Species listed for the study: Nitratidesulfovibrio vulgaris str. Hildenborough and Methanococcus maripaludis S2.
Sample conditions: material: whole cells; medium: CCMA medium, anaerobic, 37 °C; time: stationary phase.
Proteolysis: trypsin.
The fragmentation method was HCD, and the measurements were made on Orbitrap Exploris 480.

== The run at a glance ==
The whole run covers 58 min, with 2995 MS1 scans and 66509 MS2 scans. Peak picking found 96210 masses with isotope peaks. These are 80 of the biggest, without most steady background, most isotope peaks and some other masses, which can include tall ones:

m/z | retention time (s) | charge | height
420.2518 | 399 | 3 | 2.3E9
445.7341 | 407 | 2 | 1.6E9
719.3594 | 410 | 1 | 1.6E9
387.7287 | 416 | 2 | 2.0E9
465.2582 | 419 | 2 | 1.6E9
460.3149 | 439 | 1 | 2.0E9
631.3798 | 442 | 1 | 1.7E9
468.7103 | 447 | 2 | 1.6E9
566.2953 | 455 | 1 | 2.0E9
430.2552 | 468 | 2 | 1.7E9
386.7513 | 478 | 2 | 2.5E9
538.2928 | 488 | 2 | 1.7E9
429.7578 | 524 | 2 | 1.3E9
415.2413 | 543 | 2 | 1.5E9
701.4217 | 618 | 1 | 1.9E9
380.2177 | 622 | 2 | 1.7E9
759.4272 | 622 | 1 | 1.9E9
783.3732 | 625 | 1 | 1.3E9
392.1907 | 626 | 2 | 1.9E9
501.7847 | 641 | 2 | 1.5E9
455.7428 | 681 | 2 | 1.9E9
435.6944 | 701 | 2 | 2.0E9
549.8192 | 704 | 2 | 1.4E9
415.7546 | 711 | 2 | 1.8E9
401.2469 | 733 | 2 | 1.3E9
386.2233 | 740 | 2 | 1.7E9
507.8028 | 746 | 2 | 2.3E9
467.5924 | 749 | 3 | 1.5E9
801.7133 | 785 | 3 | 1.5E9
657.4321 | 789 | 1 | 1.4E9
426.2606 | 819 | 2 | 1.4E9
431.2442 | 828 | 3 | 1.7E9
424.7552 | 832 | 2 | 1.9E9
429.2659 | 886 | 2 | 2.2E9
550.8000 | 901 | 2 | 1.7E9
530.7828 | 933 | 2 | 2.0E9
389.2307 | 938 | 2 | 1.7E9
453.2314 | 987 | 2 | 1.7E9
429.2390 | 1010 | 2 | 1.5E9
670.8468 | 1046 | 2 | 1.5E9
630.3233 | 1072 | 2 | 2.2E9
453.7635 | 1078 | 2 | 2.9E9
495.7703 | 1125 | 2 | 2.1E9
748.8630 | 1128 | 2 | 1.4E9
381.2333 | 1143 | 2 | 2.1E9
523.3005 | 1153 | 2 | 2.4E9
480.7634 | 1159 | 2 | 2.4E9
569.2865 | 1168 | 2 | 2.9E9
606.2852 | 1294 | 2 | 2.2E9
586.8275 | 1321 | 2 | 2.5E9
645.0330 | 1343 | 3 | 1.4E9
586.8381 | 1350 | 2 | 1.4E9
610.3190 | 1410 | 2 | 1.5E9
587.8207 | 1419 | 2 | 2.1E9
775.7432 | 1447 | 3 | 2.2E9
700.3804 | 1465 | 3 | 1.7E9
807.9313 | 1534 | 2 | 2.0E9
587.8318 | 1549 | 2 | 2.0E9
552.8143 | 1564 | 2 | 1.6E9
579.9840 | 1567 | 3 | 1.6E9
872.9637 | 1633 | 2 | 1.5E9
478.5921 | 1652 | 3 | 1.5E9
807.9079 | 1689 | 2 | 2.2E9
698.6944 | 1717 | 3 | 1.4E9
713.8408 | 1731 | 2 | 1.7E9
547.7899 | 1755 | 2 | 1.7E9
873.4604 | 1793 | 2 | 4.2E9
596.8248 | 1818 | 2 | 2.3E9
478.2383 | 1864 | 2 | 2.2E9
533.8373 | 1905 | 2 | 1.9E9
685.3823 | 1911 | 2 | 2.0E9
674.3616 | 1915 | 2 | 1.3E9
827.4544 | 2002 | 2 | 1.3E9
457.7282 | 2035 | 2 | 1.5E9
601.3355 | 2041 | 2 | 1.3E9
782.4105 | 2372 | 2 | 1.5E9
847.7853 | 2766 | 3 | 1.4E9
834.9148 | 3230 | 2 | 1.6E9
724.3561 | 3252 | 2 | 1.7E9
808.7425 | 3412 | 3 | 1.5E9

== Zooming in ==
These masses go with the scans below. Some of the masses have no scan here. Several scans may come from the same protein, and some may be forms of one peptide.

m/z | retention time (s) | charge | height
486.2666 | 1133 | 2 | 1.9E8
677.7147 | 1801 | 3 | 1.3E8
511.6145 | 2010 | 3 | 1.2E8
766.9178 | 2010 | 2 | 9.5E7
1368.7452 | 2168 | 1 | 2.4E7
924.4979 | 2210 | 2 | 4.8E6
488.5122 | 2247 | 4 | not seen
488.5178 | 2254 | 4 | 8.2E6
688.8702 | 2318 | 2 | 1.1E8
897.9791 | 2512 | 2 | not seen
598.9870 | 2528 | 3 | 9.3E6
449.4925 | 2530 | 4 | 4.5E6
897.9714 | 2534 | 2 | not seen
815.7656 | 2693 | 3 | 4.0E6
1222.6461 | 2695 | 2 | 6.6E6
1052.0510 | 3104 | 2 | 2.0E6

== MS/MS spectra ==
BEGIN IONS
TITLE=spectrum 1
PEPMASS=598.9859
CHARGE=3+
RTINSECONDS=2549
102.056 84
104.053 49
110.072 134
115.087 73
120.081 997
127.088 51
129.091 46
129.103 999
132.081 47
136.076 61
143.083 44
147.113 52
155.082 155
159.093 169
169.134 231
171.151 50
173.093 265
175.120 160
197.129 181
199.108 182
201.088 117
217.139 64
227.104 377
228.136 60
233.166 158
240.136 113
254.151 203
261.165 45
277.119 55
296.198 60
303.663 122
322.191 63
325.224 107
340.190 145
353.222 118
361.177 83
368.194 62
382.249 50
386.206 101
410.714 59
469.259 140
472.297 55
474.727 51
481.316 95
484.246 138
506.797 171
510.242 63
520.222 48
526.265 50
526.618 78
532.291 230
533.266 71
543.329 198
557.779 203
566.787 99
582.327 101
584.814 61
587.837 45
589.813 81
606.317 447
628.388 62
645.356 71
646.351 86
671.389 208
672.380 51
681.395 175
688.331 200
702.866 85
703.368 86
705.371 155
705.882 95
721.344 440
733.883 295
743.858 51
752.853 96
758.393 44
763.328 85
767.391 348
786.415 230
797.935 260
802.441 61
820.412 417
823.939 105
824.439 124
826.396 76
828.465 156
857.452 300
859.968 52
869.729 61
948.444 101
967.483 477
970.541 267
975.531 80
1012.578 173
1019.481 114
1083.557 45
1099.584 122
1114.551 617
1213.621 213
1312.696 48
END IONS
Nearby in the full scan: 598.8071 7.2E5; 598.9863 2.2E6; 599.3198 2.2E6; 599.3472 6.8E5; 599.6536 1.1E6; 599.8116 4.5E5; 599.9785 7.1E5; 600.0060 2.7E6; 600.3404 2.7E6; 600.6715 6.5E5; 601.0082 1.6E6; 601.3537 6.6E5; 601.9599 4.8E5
Matched peaks: 102.056 [Imm-E] | 110.072 [Imm-H] | 120.081 [Imm-F] | 127.088 [internal-GP-CO] | 155.082 [internal-GP] | 169.134 [internal-PV-CO] | 173.093 [a2] | 175.120 [y1] | 197.129 [internal-PV] | 201.088 [b2] | 254.151 [internal-GPV] | 296.198 [internal-PVV] | 303.663 [y4 2+] | 322.191 [y2] | 353.222 [internal-GPVV] | 361.177 [y5 2+] | 368.194 [b4-H2O] | 382.249 [internal-KGPV] | 386.206 [b4] | 410.714 [y6 2+] | 469.259 [y3] | 484.246 [y7 2+] | 532.291 [y13 3+] | 557.779 [y8 2+] | 582.327 [b6] | 606.317 [y4] | 681.395 [b7] | 705.371 [y11 2+] | 721.344 [y5] | 733.883 [y12 2+] | 797.935 [y13 2+] | 820.412 [y6] | 828.465 [b8] | 967.483 [y7] | 975.531 [b9] | 1114.551 [y8] | 1213.621 [y9] | 1312.696 [y10]
Call: AEKGPVVFFVDHFFR - 99%
Source protein: Alcohol dehydrogenase, iron-containing (DVU_0353, Q72F61, Nitratidesulfovibrio vulgaris)

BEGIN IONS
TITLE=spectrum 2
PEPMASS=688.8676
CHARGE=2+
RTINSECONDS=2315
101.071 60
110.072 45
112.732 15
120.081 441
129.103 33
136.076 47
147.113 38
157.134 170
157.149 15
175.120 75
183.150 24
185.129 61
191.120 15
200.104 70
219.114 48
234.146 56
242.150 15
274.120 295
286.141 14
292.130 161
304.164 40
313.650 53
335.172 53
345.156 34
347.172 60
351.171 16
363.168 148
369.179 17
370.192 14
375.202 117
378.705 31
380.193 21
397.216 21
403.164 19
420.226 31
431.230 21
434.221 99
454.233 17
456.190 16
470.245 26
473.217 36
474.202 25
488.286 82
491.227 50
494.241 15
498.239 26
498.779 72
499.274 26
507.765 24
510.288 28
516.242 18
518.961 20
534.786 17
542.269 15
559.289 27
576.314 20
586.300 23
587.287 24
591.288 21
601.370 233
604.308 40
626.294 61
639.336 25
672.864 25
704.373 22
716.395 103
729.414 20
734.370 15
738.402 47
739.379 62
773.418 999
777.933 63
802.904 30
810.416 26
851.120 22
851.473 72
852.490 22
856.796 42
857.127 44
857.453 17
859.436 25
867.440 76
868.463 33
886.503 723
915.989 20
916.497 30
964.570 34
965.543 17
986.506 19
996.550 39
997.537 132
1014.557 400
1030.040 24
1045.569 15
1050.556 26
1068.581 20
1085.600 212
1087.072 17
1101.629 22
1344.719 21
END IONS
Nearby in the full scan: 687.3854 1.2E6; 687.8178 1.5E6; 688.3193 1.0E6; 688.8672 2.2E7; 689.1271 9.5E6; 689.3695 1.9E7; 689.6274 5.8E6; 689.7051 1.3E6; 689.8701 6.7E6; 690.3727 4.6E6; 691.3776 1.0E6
Matched peaks: 101.071 [Imm-Q] | 120.081 [Imm-F] | 175.120 [y1] | 191.120 [internal-FA-CO] | 200.104 [internal-AQ] | 219.114 [internal-FA] | 242.150 [internal-QL] | 274.120 [b3-H2O] | 286.141 [internal-LGD] | 292.130 [b3] | 304.164 [y2] | 335.172 [a4] | 345.156 [b4-H2O] | 347.172 [internal-FAQ] | 363.168 [b4] | 375.202 [y3] | 473.217 [b5-H2O] | 474.202 [b5-NH3] | 488.286 [y4] | 491.227 [b5] | 498.779 [y9-H2O 2+] | 499.274 [y9-NH3 2+] | 534.786 [y10-NH3 2+] | 576.314 [a6] | 586.300 [b6-H2O] | 587.287 [b6-NH3] | 601.370 [y5] | 604.308 [b6] | 716.395 [y6] | 773.418 [y7] | 886.503 [y8] | 996.550 [y9-H2O] | 997.537 [y9-NH3] | 1014.557 [y9] | 1068.581 [y10-NH3] | 1085.600 [y10]
Call: GSFAQLGDLLAER - 99%
Source protein: Alcohol dehydrogenase, iron-containing (DVU_0353, Q72F61, Nitratidesulfovibrio vulgaris)
Probable second peptide in the scan: ALPQREDIQFPINEHLIVELYSK, charge 4, m/z 688.88; its peaks: 147.113 [y1] | 185.129 [b2] | 234.146 [y2] | 639.336 [y5] | 738.402 [y6] | 810.416 [b7] | 964.570 [y8] | 1101.629 [y9] | 1344.719 [y11]

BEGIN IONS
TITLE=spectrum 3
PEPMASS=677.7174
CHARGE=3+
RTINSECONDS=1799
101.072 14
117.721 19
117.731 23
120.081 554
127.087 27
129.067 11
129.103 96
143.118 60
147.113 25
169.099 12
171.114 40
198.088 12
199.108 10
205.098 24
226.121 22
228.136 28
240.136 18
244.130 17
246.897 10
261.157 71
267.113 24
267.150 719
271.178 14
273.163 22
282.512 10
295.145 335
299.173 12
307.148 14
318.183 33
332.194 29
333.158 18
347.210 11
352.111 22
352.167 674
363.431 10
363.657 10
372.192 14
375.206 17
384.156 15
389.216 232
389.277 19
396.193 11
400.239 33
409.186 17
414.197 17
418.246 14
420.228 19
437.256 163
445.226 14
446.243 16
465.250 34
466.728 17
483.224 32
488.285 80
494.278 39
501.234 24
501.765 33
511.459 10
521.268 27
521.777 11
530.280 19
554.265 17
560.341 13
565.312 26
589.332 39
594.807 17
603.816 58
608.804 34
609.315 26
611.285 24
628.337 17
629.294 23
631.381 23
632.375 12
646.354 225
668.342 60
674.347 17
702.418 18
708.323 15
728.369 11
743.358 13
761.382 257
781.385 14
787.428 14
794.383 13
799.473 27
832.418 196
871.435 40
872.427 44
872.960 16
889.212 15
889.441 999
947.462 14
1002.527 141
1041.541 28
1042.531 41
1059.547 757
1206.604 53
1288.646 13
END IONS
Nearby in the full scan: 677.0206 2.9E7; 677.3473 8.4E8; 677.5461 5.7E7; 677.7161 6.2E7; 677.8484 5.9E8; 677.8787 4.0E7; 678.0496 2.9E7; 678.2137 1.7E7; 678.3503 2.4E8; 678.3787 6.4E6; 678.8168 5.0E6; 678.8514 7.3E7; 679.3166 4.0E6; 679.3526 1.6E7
Matched peaks: none
Call: none found
Part of the spectrum fits: FFGLGADGTVGANK, charge 2, m/z 677.35; its peaks: 147.113 [y1] | 261.157 [y2] | 295.145 [b2] | 332.194 [y3] | 352.167 [b3] | 389.216 [y4] | 465.250 [b4] | 488.285 [y5] | 589.332 [y6] | 646.354 [y7] | 761.382 [y8] | 832.418 [y9] | 889.441 [y10] | 1002.527 [y11] | 1059.547 [y12] | 1206.604 [y13]

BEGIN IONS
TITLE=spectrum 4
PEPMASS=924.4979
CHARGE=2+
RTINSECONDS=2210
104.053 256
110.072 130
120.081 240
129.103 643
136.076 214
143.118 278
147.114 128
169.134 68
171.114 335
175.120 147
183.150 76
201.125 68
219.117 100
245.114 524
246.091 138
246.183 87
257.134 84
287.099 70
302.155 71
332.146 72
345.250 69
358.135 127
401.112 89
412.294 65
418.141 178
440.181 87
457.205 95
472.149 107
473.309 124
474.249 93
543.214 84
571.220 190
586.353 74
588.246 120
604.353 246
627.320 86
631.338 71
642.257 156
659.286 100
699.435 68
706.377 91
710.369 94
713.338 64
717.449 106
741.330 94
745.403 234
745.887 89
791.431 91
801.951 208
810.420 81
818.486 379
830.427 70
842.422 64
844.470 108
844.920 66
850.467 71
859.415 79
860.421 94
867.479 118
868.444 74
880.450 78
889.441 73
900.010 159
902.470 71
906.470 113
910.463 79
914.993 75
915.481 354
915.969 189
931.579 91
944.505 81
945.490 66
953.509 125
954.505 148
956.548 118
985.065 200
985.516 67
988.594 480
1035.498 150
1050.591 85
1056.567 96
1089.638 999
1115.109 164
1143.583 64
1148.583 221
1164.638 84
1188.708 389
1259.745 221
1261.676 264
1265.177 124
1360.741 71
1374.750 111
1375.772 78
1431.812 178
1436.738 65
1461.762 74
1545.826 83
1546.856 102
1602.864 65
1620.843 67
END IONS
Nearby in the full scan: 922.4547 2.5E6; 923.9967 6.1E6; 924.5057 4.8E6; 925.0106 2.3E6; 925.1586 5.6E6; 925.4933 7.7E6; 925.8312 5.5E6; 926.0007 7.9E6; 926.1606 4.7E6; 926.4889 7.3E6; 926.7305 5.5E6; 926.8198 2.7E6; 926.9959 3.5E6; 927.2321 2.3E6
Matched peaks: none
Call: no reliable match
Part of the spectrum fits: AVMNGDAVTGITIMQVVK, charge 2, m/z 924.00; its peaks: 147.114 [y1] | 171.114 [b2] | 246.183 [y2] | 302.155 [b3] | 345.250 [y3] | 473.309 [y4] | 588.246 [b6] | 604.353 [y5] | 659.286 [b7] | 818.486 [y7] | 1089.638 [y10] | 1188.708 [y11] | 1259.745 [y12] | 1545.826 [y15]

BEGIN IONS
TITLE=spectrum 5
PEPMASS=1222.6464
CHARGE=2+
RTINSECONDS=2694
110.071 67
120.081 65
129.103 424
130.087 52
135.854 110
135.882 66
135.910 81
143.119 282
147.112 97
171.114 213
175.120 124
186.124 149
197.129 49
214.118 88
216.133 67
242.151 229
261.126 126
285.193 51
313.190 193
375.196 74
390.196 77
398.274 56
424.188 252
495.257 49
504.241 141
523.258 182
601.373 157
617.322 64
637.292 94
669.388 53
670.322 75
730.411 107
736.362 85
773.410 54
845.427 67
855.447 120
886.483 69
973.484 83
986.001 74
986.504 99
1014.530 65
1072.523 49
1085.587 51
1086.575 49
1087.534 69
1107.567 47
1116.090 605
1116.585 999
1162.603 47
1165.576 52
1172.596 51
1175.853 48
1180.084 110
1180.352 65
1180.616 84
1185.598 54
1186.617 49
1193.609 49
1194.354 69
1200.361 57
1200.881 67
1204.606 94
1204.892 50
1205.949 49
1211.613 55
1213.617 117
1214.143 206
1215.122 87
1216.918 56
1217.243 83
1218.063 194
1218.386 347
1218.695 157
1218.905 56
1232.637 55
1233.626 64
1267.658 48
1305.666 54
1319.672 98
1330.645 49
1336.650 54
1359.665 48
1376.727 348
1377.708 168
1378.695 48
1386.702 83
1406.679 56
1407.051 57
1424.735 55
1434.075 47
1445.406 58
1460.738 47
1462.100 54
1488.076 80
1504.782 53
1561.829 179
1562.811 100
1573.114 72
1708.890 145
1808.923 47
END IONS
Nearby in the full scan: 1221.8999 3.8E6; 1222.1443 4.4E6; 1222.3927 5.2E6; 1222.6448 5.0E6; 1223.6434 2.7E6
Compared with scan 2, the neutral mass is about 1067.56 Da heavier. The peaks in common include that scan's y1, y3, y5, y7, y8 and y10. Moved by the same mass: scan 2's b3 to 1359.665 (b12 here).
Matched peaks: 120.081 [Imm-F] | 175.120 [y1] | 186.124 [a2] | 214.118 [b2] | 375.196 [y3] | 601.373 [y5] | 637.292 [b5] | 670.322 [internal-PYYVF] | 736.362 [b6] | 773.410 [y7] | 886.483 [y8] | 986.001 [y18 2+] | 986.504 [y18 2+ 13C] | 1085.587 [y10] | 1107.567 [b10-H2O] | 1116.090 [y20 2+] | 1116.585 [y20 2+ 13C] | 1213.617 [precursor-H2O 2+] | 1214.143 [precursor-NH3 2+] | 1232.637 [y11] | 1319.672 [y12] | 1359.665 [b12] | 1376.727 [y13] | 1504.782 [y14] | 1561.829 [y15] | 1708.890 [y16]
Call: NVPYYVFGKGSFAQLGDLLAER - 99%
Source protein: Alcohol dehydrogenase, iron-containing (DVU_0353, Q72F61, Nitratidesulfovibrio vulgaris)

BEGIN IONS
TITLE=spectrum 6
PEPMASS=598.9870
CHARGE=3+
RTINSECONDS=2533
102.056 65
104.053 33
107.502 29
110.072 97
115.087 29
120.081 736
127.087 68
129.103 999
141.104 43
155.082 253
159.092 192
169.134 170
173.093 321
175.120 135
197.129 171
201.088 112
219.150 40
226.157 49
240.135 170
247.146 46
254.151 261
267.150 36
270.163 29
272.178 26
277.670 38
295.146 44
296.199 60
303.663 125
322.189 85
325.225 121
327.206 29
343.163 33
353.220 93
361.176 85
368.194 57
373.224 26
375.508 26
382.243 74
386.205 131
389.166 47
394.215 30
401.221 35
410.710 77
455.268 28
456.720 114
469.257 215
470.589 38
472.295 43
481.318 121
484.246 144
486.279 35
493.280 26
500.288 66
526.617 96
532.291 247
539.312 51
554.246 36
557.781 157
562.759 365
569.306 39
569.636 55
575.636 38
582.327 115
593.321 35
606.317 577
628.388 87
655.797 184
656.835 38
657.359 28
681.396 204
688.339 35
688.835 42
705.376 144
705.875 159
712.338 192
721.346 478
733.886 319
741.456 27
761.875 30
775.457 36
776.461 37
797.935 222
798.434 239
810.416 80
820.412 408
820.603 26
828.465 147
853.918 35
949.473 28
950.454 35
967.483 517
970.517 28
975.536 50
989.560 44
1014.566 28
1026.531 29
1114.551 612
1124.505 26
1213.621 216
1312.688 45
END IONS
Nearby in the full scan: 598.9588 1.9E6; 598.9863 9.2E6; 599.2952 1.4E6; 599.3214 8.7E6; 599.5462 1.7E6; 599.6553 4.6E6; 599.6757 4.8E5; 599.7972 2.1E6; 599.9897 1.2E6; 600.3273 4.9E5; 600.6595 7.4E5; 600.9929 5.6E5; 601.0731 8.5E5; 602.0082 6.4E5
Same precursor as scan 1 and at about the same time. Recurring here: scan 1's y8, y8 2+, y9, y10, y11 2+, y12 2+, y13 2+ and y13 3+.
Matched peaks: 102.056 [Imm-E] | 110.072 [Imm-H] | 120.081 [Imm-F] | 127.087 [internal-GP-CO] | 155.082 [internal-GP] | 169.134 [internal-PV-CO] | 173.093 [a2] | 175.120 [y1] | 197.129 [internal-PV] | 201.088 [b2] | 219.150 [internal-VF-CO] | 247.146 [internal-VF] | 254.151 [internal-GPV] | 295.146 [y4-NH3 2+] | 296.199 [internal-PVV] | 303.663 [y4 2+] | 322.189 [y2] | 353.220 [internal-GPVV] | 361.176 [y5 2+] | 368.194 [b4-H2O] | 386.205 [b4] | 394.215 [internal-VFF] | 410.710 [y6 2+] | 469.257 [y3] | 484.246 [y7 2+] | 493.280 [internal-VVFF] | 532.291 [y13 3+] | 557.781 [y8 2+] | 582.327 [b6] | 606.317 [y4] | 681.396 [b7] | 705.376 [y11 2+] | 705.875 [y11 2+ 13C] | 721.346 [y5] | 733.886 [y12 2+] | 797.935 [y13 2+] | 798.434 [y13 2+ 13C] | 820.412 [y6] | 828.465 [b8] | 949.473 [y7-H2O] | 950.454 [y7-NH3] | 967.483 [y7] | 975.536 [b9] | 1114.551 [y8] | 1213.621 [y9] | 1312.688 [y10]
Call: AEKGPVVFFVDHFFR - 99%
Source protein: Alcohol dehydrogenase, iron-containing (DVU_0353, Q72F61, Nitratidesulfovibrio vulgaris)

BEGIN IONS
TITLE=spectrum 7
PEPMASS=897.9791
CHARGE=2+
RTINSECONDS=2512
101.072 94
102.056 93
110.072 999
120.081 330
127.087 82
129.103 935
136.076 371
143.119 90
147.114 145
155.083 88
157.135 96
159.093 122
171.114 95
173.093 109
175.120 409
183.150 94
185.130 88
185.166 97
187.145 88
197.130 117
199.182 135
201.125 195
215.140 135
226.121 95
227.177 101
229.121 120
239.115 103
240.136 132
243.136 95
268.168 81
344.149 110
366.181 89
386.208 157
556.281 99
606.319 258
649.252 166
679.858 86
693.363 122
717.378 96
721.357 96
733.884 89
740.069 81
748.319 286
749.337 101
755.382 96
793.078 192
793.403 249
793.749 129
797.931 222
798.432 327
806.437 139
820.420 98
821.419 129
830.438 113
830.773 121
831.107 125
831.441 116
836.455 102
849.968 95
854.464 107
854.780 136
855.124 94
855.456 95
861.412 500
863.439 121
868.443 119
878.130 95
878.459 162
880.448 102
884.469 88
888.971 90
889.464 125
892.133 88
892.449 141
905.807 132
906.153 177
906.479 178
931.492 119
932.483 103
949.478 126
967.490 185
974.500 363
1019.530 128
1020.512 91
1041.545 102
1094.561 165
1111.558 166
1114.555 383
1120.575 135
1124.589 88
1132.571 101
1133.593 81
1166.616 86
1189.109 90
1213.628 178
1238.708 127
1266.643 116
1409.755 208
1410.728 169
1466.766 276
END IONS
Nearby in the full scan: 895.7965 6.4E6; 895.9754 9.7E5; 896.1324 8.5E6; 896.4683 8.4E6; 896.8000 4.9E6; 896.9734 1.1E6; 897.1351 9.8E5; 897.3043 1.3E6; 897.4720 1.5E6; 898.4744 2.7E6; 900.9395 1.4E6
Same neutral mass as scan 6, in a different charge state and at about the same time. Shared peaks include scan 6's y4, y5, y6, y7, y8, y9, y12 2+ and y13 2+.
Matched peaks: 102.056 [Imm-E] | 110.072 [Imm-H] | 120.081 [Imm-F] | 173.093 [a2] | 175.120 [y1] | 386.208 [b4] | 606.319 [y4] | 721.357 [y5] | 733.884 [y12 2+] | 797.931 [y13 2+] | 798.432 [y13 2+ 13C] | 820.420 [y6] | 888.971 [precursor-H2O 2+] | 889.464 [precursor-NH3 2+] | 949.478 [y7-H2O] | 967.490 [y7] | 1114.555 [y8] | 1213.628 [y9] | 1409.755 [y11] | 1466.766 [y12]
Call: AEKGPVVFFVDHFFR - 99%
Source protein: Alcohol dehydrogenase, iron-containing (DVU_0353, Q72F61, Nitratidesulfovibrio vulgaris)

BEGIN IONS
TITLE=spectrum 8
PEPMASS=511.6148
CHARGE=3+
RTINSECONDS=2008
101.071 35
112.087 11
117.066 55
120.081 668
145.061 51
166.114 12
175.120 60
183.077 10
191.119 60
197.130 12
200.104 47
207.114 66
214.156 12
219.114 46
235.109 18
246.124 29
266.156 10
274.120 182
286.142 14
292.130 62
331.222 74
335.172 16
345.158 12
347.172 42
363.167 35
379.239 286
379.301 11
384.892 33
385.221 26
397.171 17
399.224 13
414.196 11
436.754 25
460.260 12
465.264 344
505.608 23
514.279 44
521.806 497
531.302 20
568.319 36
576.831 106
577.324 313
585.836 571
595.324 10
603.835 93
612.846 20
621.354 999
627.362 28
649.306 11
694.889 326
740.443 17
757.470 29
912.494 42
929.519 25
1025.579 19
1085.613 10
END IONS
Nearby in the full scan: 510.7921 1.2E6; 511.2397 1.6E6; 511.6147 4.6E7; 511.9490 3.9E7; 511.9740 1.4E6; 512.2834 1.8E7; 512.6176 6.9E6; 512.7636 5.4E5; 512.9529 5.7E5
Against scan 2, this peptide measures about 156.10 Da heavier. Shared peaks include scan 2's b3, b4 and y1. Shifted by that mass: scan 2's y2 to 460.260 (y3 here), y3 to 531.302 (y4 here), y5 to 757.470 (y6 here), y7 to 929.519 (y8 here).
Matched peaks: 101.071 [Imm-Q] | 112.087 [Imm-R-NH3] | 117.066 [a2] | 120.081 [Imm-F] | 145.061 [b2] | 166.114 [y2 2+] | 175.120 [y1] | 191.119 [internal-FA-CO] | 200.104 [internal-AQ] | 207.114 [internal-SF-CO] | 219.114 [internal-FA] | 235.109 [internal-SF] | 266.156 [y4 2+] | 274.120 [b3-H2O] | 286.142 [internal-LGD] | 292.130 [b3] | 331.222 [y2] | 335.172 [a4] | 345.158 [b4-H2O] | 347.172 [internal-FAQ] | 363.167 [b4] | 379.239 [y6 2+] | 399.224 [internal-LGDL] | 436.754 [y7 2+] | 460.260 [y3] | 465.264 [y8 2+] | 505.608 [precursor-H2O 3+] | 514.279 [y4-NH3] | 521.806 [y9 2+] | 531.302 [y4] | 576.831 [y10-H2O 2+] | 577.324 [y10-NH3 2+] | 585.836 [y10 2+] | 612.846 [y11-NH3 2+] | 621.354 [y11 2+] | 627.362 [y5-NH3] | 694.889 [y12 2+] | 740.443 [y6-NH3] | 757.470 [y6] | 912.494 [y8-NH3] | 929.519 [y8] | 1025.579 [y9-NH3]
Call: GSFAQLGDLLAERR - 99%
Source protein: Alcohol dehydrogenase, iron-containing (DVU_0353, Q72F61, Nitratidesulfovibrio vulgaris)

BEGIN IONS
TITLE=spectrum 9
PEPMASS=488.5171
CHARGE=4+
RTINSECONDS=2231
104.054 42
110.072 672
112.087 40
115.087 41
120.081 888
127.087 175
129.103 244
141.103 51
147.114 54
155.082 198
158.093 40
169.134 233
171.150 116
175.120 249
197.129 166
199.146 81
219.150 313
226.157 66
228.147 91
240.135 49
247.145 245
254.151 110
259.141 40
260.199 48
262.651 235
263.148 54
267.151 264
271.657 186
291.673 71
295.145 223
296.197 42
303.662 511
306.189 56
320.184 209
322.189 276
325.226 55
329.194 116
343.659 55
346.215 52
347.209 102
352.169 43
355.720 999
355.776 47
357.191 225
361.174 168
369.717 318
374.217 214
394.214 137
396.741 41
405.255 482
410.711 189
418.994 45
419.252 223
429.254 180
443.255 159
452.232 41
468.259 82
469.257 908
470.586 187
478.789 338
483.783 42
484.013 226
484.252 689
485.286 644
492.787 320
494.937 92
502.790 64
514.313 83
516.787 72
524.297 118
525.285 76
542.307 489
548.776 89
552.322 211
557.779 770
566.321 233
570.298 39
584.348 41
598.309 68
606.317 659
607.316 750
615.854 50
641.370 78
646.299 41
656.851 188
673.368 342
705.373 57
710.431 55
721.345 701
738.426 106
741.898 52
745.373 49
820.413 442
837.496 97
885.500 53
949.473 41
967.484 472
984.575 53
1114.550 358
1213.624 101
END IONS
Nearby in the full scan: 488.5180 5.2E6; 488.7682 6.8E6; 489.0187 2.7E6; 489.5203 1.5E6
Compared with scan 7, the neutral mass is about 156.10 Da heavier. The peaks in common include scan 7's y1, y4, y5, y6, y7, y8 and y9. Moved by the same mass: that scan's b4 to 542.307 (b5 here).
Matched peaks: 110.072 [Imm-H] | 112.087 [Imm-R-NH3] | 120.081 [Imm-F] | 127.087 [internal-GP-CO] | 155.082 [internal-GP] | 158.093 [y1-NH3] | 169.134 [internal-PV-CO] | 171.150 [internal-VV-CO] | 175.120 [y1] | 197.129 [internal-PV] | 199.146 [internal-VV] | 219.150 [internal-VF-CO] | 228.147 [b2] | 247.145 [internal-VF] | 254.151 [internal-GPV] | 262.651 [b5-H2O 2+] | 271.657 [b5 2+] | 295.145 [y4-NH3 2+] | 296.197 [internal-PVV] | 303.662 [y4 2+] | 320.184 [b6 2+] | 322.189 [y2] | 329.194 [a3] | 346.215 [internal-VVF] | 352.169 [y5-H2O 2+] | 357.191 [b3] | 361.174 [y5 2+] | 369.717 [b7 2+] | 394.214 [internal-VFF] | 410.711 [y6 2+] | 419.252 [b8 2+] | 452.232 [y3-NH3] | 468.259 [b4-NH3] | 469.257 [y3] | 470.586 [y11 3+] | 483.783 [b9-H2O 2+] | 484.013 [precursor-H2O 4+] | 485.286 [b4] | 492.787 [b9 2+] | 494.937 [b13 3+] | 514.313 [a5] | 524.297 [b5-H2O] | 525.285 [b5-NH3] | 542.307 [b5] | 548.776 [y8-H2O 2+] | 557.779 [y8 2+] | 566.321 [b10 2+] | 598.309 [y9-H2O 2+] | 606.317 [y4] | 607.316 [y9 2+] | 615.854 [b11 2+] | 656.851 [y10 2+] | 673.368 [b12 2+] | 705.373 [y11 2+] | 710.431 [a7] | 721.345 [y5] | 738.426 [b7] | 741.898 [b13 2+] | 820.413 [y6] | 837.496 [b8] | 949.473 [y7-H2O] | 967.484 [y7] | 984.575 [b9] | 1114.550 [y8] | 1213.624 [y9]
Call: RAEKGPVVFFVDHFFR - 99%
Source protein: Alcohol dehydrogenase, iron-containing (DVU_0353, Q72F61, Nitratidesulfovibrio vulgaris)

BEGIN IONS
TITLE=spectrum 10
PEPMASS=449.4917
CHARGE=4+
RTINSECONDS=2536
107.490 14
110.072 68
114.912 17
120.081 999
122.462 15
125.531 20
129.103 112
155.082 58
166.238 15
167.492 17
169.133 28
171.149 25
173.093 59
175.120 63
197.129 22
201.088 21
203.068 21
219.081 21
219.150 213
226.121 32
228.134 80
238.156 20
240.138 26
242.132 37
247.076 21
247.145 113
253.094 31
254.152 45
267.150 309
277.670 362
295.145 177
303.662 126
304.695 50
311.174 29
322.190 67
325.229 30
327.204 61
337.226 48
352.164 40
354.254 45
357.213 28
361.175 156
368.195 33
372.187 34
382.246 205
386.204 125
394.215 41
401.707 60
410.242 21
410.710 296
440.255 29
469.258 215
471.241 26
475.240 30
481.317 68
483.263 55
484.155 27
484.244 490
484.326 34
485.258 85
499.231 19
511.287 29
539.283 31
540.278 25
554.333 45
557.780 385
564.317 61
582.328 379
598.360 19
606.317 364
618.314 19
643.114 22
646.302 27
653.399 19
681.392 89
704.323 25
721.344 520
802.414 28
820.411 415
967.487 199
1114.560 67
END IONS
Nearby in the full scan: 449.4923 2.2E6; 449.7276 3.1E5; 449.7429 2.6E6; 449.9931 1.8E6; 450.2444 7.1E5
Same neutral mass as scan 6, in a different charge state and at about the same time. The peaks in common include scan 6's y5, y5 2+, y6, y6 2+, y7, y7 2+, y8 and y8 2+.
Matched peaks: 110.072 [Imm-H] | 120.081 [Imm-F] | 155.082 [internal-GP] | 169.133 [internal-PV-CO] | 173.093 [a2] | 175.120 [y1] | 197.129 [internal-PV] | 201.088 [b2] | 219.150 [internal-VF-CO] | 242.132 [b5 2+] | 247.145 [internal-VF] | 253.094 [internal-DH] | 254.152 [internal-GPV] | 295.145 [y4-NH3 2+] | 303.662 [y4 2+] | 311.174 [b3-H2O] | 322.190 [y2] | 352.164 [internal-VDH] | 361.175 [y5 2+] | 368.195 [b4-H2O] | 372.187 [y8 3+] | 382.246 [internal-KGPV] | 386.204 [b4] | 394.215 [internal-VFF] | 401.707 [y6-H2O 2+] | 410.710 [y6 2+] | 469.258 [y3] | 475.240 [y7-H2O 2+] | 483.263 [b5] | 484.244 [y7 2+] | 499.231 [internal-FVDH] | 554.333 [a6] | 557.780 [y8 2+] | 564.317 [b6-H2O] | 582.328 [b6] | 606.317 [y4] | 653.399 [a7] | 681.392 [b7] | 704.323 [y5-NH3] | 721.344 [y5] | 802.414 [y6-H2O] | 820.411 [y6] | 967.487 [y7] | 1114.560 [y8]
Call: AEKGPVVFFVDHFFR - 99%
Source protein: Alcohol dehydrogenase, iron-containing (DVU_0353, Q72F61, Nitratidesulfovibrio vulgaris)

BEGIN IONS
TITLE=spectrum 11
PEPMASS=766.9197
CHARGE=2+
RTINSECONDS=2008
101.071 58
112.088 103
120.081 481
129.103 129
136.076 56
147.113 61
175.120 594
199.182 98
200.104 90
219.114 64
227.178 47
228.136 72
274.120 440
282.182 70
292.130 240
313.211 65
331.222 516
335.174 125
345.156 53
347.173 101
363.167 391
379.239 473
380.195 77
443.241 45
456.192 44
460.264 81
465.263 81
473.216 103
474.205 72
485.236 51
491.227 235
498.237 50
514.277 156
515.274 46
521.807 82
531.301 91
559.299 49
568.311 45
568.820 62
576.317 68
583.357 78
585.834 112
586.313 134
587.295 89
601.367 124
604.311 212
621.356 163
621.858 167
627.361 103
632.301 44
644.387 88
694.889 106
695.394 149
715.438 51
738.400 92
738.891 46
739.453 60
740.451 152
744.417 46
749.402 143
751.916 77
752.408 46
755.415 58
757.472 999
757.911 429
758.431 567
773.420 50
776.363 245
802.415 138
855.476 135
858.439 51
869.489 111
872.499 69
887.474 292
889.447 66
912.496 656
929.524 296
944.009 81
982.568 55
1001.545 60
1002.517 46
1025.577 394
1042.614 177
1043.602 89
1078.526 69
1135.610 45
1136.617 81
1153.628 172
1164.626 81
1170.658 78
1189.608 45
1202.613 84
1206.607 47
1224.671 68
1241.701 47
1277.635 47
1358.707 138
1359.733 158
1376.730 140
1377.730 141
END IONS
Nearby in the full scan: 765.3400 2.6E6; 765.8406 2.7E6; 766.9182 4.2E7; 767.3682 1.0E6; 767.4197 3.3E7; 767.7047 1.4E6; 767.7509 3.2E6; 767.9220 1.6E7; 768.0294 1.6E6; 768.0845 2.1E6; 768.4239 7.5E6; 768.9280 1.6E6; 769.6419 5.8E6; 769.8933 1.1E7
Same neutral mass as scan 8, in a different charge state and at about the same time. Recurring here: that scan's y4, y6, y8, y8 2+, y9 2+, y10 2+, y11 2+ and y12 2+.
Matched peaks: 101.071 [Imm-Q] | 112.088 [Imm-R-NH3] | 120.081 [Imm-F] | 175.120 [y1] | 199.182 [internal-LL-CO] | 200.104 [internal-AQ] | 219.114 [internal-FA] | 227.178 [internal-LL] | 274.120 [b3-H2O] | 292.130 [b3] | 313.211 [y2-H2O] | 331.222 [y2] | 335.174 [a4] | 345.156 [b4-H2O] | 347.173 [internal-FAQ] | 363.167 [b4] | 443.241 [y3-NH3] | 460.264 [y3] | 465.263 [y8 2+] | 473.216 [b5-H2O] | 474.205 [b5-NH3] | 491.227 [b5] | 514.277 [y4-NH3] | 521.807 [y9 2+] | 531.301 [y4] | 576.317 [a6] | 585.834 [y10 2+] | 604.311 [b6] | 621.356 [y11 2+] | 621.858 [y11 2+ 13C] | 627.361 [y5-NH3] | 644.387 [y5] | 694.889 [y12 2+] | 695.394 [y12 2+ 13C] | 738.400 [y13 2+] | 739.453 [y6-H2O] | 740.451 [y6-NH3] | 757.472 [y6] | 757.911 [precursor-H2O 2+] | 776.363 [b8] | 855.476 [y7-NH3] | 872.499 [y7] | 889.447 [b9] | 912.496 [y8-NH3] | 929.524 [y8] | 1002.517 [b10] | 1025.577 [y9-NH3] | 1042.614 [y9] | 1153.628 [y10-NH3] | 1170.658 [y10] | 1202.613 [b12] | 1224.671 [y11-NH3] | 1241.701 [y11] | 1358.707 [b13]
Call: GSFAQLGDLLAERR - 99%
Source protein: Alcohol dehydrogenase, iron-containing (DVU_0353, Q72F61, Nitratidesulfovibrio vulgaris)

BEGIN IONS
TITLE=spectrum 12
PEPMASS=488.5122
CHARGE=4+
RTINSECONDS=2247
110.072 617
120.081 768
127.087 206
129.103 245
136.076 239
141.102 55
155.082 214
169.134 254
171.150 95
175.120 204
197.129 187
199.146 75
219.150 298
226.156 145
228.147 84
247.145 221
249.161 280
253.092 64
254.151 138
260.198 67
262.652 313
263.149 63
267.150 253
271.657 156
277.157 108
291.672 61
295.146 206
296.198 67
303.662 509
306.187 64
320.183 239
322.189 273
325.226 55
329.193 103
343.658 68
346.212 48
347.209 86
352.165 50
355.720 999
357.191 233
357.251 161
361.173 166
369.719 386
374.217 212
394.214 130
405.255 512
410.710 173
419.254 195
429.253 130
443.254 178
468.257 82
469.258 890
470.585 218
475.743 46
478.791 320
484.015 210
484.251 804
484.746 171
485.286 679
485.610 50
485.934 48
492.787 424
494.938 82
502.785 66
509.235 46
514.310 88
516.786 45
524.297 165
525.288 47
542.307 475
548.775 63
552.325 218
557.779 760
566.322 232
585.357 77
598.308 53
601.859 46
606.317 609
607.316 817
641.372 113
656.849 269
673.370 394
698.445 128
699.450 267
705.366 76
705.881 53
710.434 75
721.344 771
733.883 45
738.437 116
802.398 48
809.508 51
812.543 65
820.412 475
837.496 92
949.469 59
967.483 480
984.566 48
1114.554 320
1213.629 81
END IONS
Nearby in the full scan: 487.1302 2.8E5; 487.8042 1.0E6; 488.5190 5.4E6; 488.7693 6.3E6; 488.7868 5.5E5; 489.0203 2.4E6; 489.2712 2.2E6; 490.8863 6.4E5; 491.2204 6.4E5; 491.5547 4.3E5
The same precursor as scan 9 and at about the same time. Recurring here: scan 9's y6 2+, y7, y8, y8 2+, y9, y9 2+, y10 2+ and y11 3+.
Matched peaks: 110.072 [Imm-H] | 120.081 [Imm-F] | 127.087 [internal-GP-CO] | 155.082 [internal-GP] | 169.134 [internal-PV-CO] | 171.150 [internal-VV-CO] | 175.120 [y1] | 197.129 [internal-PV] | 199.146 [internal-VV] | 219.150 [internal-VF-CO] | 228.147 [b2] | 247.145 [internal-VF] | 253.092 [internal-DH] | 254.151 [internal-GPV] | 262.652 [b5-H2O 2+] | 271.657 [b5 2+] | 295.146 [y4-NH3 2+] | 296.198 [internal-PVV] | 303.662 [y4 2+] | 320.183 [b6 2+] | 322.189 [y2] | 329.193 [a3] | 346.212 [internal-VVF] | 352.165 [internal-VDH] | 357.191 [b3] | 361.173 [y5 2+] | 369.719 [b7 2+] | 394.214 [internal-VFF] | 410.710 [y6 2+] | 419.254 [b8 2+] | 468.257 [b4-NH3] | 469.258 [y3] | 470.585 [y11 3+] | 484.015 [precursor-H2O 4+] | 485.286 [b4] | 492.787 [b9 2+] | 494.938 [b13 3+] | 514.310 [a5] | 524.297 [b5-H2O] | 542.307 [b5] | 548.775 [y8-H2O 2+] | 557.779 [y8 2+] | 566.322 [b10 2+] | 598.308 [y9-H2O 2+] | 606.317 [y4] | 607.316 [y9 2+] | 656.849 [y10 2+] | 673.370 [b12 2+] | 710.434 [a7] | 721.344 [y5] | 733.883 [y12 2+] | 738.437 [b7] | 802.398 [y6-H2O] | 809.508 [a8] | 820.412 [y6] | 837.496 [b8] | 949.469 [y7-H2O] | 967.483 [y7] | 984.566 [b9] | 1114.554 [y8] | 1213.629 [y9]
Call: RAEKGPVVFFVDHFFR - 90%
Source protein: Alcohol dehydrogenase, iron-containing (DVU_0353, Q72F61, Nitratidesulfovibrio vulgaris)

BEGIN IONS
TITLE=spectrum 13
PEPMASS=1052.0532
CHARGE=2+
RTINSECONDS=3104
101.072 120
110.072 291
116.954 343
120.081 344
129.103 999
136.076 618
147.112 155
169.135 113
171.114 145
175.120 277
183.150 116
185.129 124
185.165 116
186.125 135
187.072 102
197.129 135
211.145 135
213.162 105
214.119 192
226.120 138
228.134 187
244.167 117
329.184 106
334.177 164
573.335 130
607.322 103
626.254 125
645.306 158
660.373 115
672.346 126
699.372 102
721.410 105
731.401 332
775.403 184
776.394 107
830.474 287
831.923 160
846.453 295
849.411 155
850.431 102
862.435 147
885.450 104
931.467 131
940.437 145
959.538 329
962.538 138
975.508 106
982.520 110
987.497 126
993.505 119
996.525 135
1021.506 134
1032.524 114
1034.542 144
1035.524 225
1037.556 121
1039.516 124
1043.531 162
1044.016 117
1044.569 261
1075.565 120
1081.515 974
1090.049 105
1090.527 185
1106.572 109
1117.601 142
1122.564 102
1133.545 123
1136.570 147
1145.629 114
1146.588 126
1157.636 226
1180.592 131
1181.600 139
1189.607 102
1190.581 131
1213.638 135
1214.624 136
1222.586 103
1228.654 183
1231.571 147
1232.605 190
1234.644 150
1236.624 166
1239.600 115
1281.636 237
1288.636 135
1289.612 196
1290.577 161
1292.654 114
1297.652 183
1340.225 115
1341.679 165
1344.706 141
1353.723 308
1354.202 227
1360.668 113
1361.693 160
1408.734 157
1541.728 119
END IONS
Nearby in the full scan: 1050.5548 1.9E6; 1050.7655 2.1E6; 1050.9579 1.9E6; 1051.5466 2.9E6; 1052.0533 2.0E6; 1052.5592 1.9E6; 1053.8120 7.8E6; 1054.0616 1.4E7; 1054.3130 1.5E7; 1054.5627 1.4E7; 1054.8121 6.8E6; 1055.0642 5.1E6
Matched peaks: none
Call: none found

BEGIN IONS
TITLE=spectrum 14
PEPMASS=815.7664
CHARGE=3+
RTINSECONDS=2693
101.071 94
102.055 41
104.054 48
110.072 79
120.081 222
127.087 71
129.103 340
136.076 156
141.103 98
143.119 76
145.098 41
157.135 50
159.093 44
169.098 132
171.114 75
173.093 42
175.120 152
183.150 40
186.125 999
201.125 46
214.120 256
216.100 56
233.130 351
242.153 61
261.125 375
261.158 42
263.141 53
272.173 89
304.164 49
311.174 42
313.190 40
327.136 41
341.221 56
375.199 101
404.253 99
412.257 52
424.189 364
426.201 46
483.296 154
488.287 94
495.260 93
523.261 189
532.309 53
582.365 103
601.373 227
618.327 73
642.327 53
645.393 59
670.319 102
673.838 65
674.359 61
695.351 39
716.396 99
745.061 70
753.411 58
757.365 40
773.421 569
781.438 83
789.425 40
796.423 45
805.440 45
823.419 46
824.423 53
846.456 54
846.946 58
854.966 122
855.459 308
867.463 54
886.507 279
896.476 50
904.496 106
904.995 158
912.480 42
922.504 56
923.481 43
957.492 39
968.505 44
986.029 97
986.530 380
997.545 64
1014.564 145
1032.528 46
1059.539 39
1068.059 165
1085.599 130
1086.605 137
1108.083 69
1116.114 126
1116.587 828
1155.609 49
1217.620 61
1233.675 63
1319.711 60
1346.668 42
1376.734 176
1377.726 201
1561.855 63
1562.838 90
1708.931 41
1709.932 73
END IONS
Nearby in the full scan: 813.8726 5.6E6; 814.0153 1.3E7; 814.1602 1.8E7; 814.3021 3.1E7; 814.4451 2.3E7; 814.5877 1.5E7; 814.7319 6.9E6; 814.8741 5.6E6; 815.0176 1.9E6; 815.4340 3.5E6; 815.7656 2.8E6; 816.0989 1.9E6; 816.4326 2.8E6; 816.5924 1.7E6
Matched peaks: 101.071 [Imm-Q] | 102.055 [Imm-E] | 120.081 [Imm-F] | 136.076 [Imm-Y] | 175.120 [y1] | 186.125 [a2] | 214.120 [b2] | 304.164 [y2] | 311.174 [b3] | 313.190 [internal-AQL] | 375.199 [y3] | 424.189 [internal-PYY] | 488.287 [y4] | 523.261 [internal-VPYY] | 601.373 [y5] | 716.396 [y6] | 773.421 [y7] | 781.438 [y15 2+] | 846.456 [y16-NH3 2+] | 854.966 [y16 2+] | 886.507 [y8] | 904.496 [y17 2+] | 904.995 [y17 2+ 13C] | 986.029 [y18 2+] | 986.530 [y18 2+ 13C] | 997.545 [y9-NH3] | 1014.564 [y9] | 1085.599 [y10] | 1086.605 [y10 13C] | 1319.711 [y12] | 1376.734 [y13] | 1377.726 [y13 13C] | 1561.855 [y15] | 1708.931 [y16] | 1709.932 [y16 13C]
Call: NVPYYVFGKGSFAQLGDLLAER with an M+1 precursor - 99%
Source protein: Alcohol dehydrogenase, iron-containing (DVU_0353, Q72F61, Nitratidesulfovibrio vulgaris)

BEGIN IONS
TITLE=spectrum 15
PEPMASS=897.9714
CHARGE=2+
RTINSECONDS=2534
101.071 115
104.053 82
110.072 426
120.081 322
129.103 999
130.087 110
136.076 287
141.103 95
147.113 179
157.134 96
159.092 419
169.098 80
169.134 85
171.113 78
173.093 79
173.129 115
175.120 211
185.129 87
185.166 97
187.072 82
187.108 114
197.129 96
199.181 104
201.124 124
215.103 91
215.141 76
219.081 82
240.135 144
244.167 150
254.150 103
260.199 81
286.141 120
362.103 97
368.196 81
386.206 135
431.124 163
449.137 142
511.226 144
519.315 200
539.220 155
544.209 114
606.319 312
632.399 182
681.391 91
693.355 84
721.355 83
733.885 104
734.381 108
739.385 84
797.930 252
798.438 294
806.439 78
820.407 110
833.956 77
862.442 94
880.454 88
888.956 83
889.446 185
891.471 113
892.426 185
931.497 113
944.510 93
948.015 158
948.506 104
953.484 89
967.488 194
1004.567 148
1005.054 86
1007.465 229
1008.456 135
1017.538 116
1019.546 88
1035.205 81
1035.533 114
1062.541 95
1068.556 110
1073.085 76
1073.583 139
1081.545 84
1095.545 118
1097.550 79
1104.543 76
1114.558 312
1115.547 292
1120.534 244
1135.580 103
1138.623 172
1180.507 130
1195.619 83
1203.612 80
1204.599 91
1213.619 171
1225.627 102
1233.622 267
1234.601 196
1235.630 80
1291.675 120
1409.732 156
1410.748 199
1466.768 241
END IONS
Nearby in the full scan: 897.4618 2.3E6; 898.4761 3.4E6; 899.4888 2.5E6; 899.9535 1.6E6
Same neutral mass as scan 1, at another charge and at about the same time. Shared peaks include scan 1's y4, y5, y6, y7, y8, y9, y12 2+ and y13 2+.
Matched peaks: 110.072 [Imm-H] | 120.081 [Imm-F] | 173.093 [a2] | 175.120 [y1] | 254.150 [internal-GPV] | 368.196 [b4-H2O] | 386.206 [b4] | 606.319 [y4] | 681.391 [b7] | 721.355 [y5] | 733.885 [y12 2+] | 734.381 [y12 2+ 13C] | 797.930 [y13 2+] | 798.438 [y13 2+ 13C] | 820.407 [y6] | 862.442 [y14 2+] | 888.956 [precursor-H2O 2+] | 889.446 [precursor-NH3 2+] | 967.488 [y7] | 1114.558 [y8] | 1195.619 [y9-H2O] | 1213.619 [y9] | 1409.732 [y11] | 1466.768 [y12]
Call: AEKGPVVFFVDHFFR - 99%
Source protein: Alcohol dehydrogenase, iron-containing (DVU_0353, Q72F61, Nitratidesulfovibrio vulgaris)

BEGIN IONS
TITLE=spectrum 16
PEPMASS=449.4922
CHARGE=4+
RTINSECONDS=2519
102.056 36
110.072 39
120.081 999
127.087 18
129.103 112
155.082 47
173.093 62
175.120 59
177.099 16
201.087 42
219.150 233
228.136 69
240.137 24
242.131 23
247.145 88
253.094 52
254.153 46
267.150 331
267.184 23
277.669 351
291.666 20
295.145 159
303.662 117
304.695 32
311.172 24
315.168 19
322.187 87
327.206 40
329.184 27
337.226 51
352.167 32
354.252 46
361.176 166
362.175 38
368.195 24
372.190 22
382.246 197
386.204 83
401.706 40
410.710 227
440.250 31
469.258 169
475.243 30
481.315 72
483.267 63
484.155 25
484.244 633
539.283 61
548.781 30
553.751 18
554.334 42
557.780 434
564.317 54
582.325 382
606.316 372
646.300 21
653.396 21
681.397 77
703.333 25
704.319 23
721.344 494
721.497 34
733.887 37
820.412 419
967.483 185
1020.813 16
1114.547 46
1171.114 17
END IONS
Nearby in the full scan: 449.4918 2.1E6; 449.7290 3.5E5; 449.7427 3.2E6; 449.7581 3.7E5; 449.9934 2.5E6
The same neutral mass as scan 6, in a different charge state and at about the same time. The peaks in common include that scan's y5 2+, y6, y6 2+, y7, y7 2+, y8, y8 2+ and y12 2+.
Matched peaks: 102.056 [Imm-E] | 110.072 [Imm-H] | 120.081 [Imm-F] | 127.087 [internal-GP-CO] | 155.082 [internal-GP] | 173.093 [a2] | 175.120 [y1] | 201.087 [b2] | 219.150 [internal-VF-CO] | 242.131 [b5 2+] | 247.145 [internal-VF] | 253.094 [internal-DH] | 254.153 [internal-GPV] | 291.666 [b6 2+] | 295.145 [y4-NH3 2+] | 303.662 [y4 2+] | 311.172 [b3-H2O] | 315.168 [internal-EKG] | 322.187 [y2] | 329.184 [b3] | 352.167 [y5-H2O 2+] | 361.176 [y5 2+] | 362.175 [internal-FVD] | 368.195 [b4-H2O] | 372.190 [y8 3+] | 382.246 [internal-KGPV] | 386.204 [b4] | 401.706 [y6-H2O 2+] | 410.710 [y6 2+] | 469.258 [y3] | 475.243 [y7-H2O 2+] | 484.244 [y7 2+] | 548.781 [y8-H2O 2+] | 554.334 [a6] | 557.780 [y8 2+] | 564.317 [b6-H2O] | 582.325 [b6] | 606.316 [y4] | 653.396 [a7] | 681.397 [b7] | 703.333 [y5-H2O] | 704.319 [y5-NH3] | 721.344 [y5] | 733.887 [y12 2+] | 820.412 [y6] | 967.483 [y7] | 1114.547 [y8]
Call: AEKGPVVFFVDHFFR - 99%
Source protein: Alcohol dehydrogenase, iron-containing (DVU_0353, Q72F61, Nitratidesulfovibrio vulgaris)

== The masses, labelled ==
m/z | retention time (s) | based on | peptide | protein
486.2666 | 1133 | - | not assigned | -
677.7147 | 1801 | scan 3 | not assigned | -
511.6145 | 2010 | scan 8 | GSFAQLGDLLAERR | Alcohol dehydrogenase, iron-containing (Q72F61)
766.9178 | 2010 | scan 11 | GSFAQLGDLLAERR | Alcohol dehydrogenase, iron-containing (Q72F61)
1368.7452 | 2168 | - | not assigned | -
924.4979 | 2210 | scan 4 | not assigned | -
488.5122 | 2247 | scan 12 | RAEKGPVVFFVDHFFR | Alcohol dehydrogenase, iron-containing (Q72F61)
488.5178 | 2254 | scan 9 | RAEKGPVVFFVDHFFR | Alcohol dehydrogenase, iron-containing (Q72F61)
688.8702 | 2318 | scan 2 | GSFAQLGDLLAER | Alcohol dehydrogenase, iron-containing (Q72F61)
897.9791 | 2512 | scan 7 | AEKGPVVFFVDHFFR | Alcohol dehydrogenase, iron-containing (Q72F61)
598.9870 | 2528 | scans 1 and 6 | AEKGPVVFFVDHFFR | Alcohol dehydrogenase, iron-containing (Q72F61)
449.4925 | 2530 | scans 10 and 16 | AEKGPVVFFVDHFFR | Alcohol dehydrogenase, iron-containing (Q72F61)
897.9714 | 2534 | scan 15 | AEKGPVVFFVDHFFR | Alcohol dehydrogenase, iron-containing (Q72F61)
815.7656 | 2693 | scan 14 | NVPYYVFGKGSFAQLGDLLAER with an M+1 precursor | Alcohol dehydrogenase, iron-containing (Q72F61)
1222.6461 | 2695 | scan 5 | NVPYYVFGKGSFAQLGDLLAER | Alcohol dehydrogenase, iron-containing (Q72F61)
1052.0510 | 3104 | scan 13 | not assigned | -

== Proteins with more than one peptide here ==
- Scans 1, 2, 5, 6, 7, 8, 9, 10, 11, 12, 14, 15 and 16: 5 peptides of Alcohol dehydrogenase, iron-containing (DVU_0353, Q72F61, Nitratidesulfovibrio vulgaris). These scans cover residues 7-44 of its 357 residues.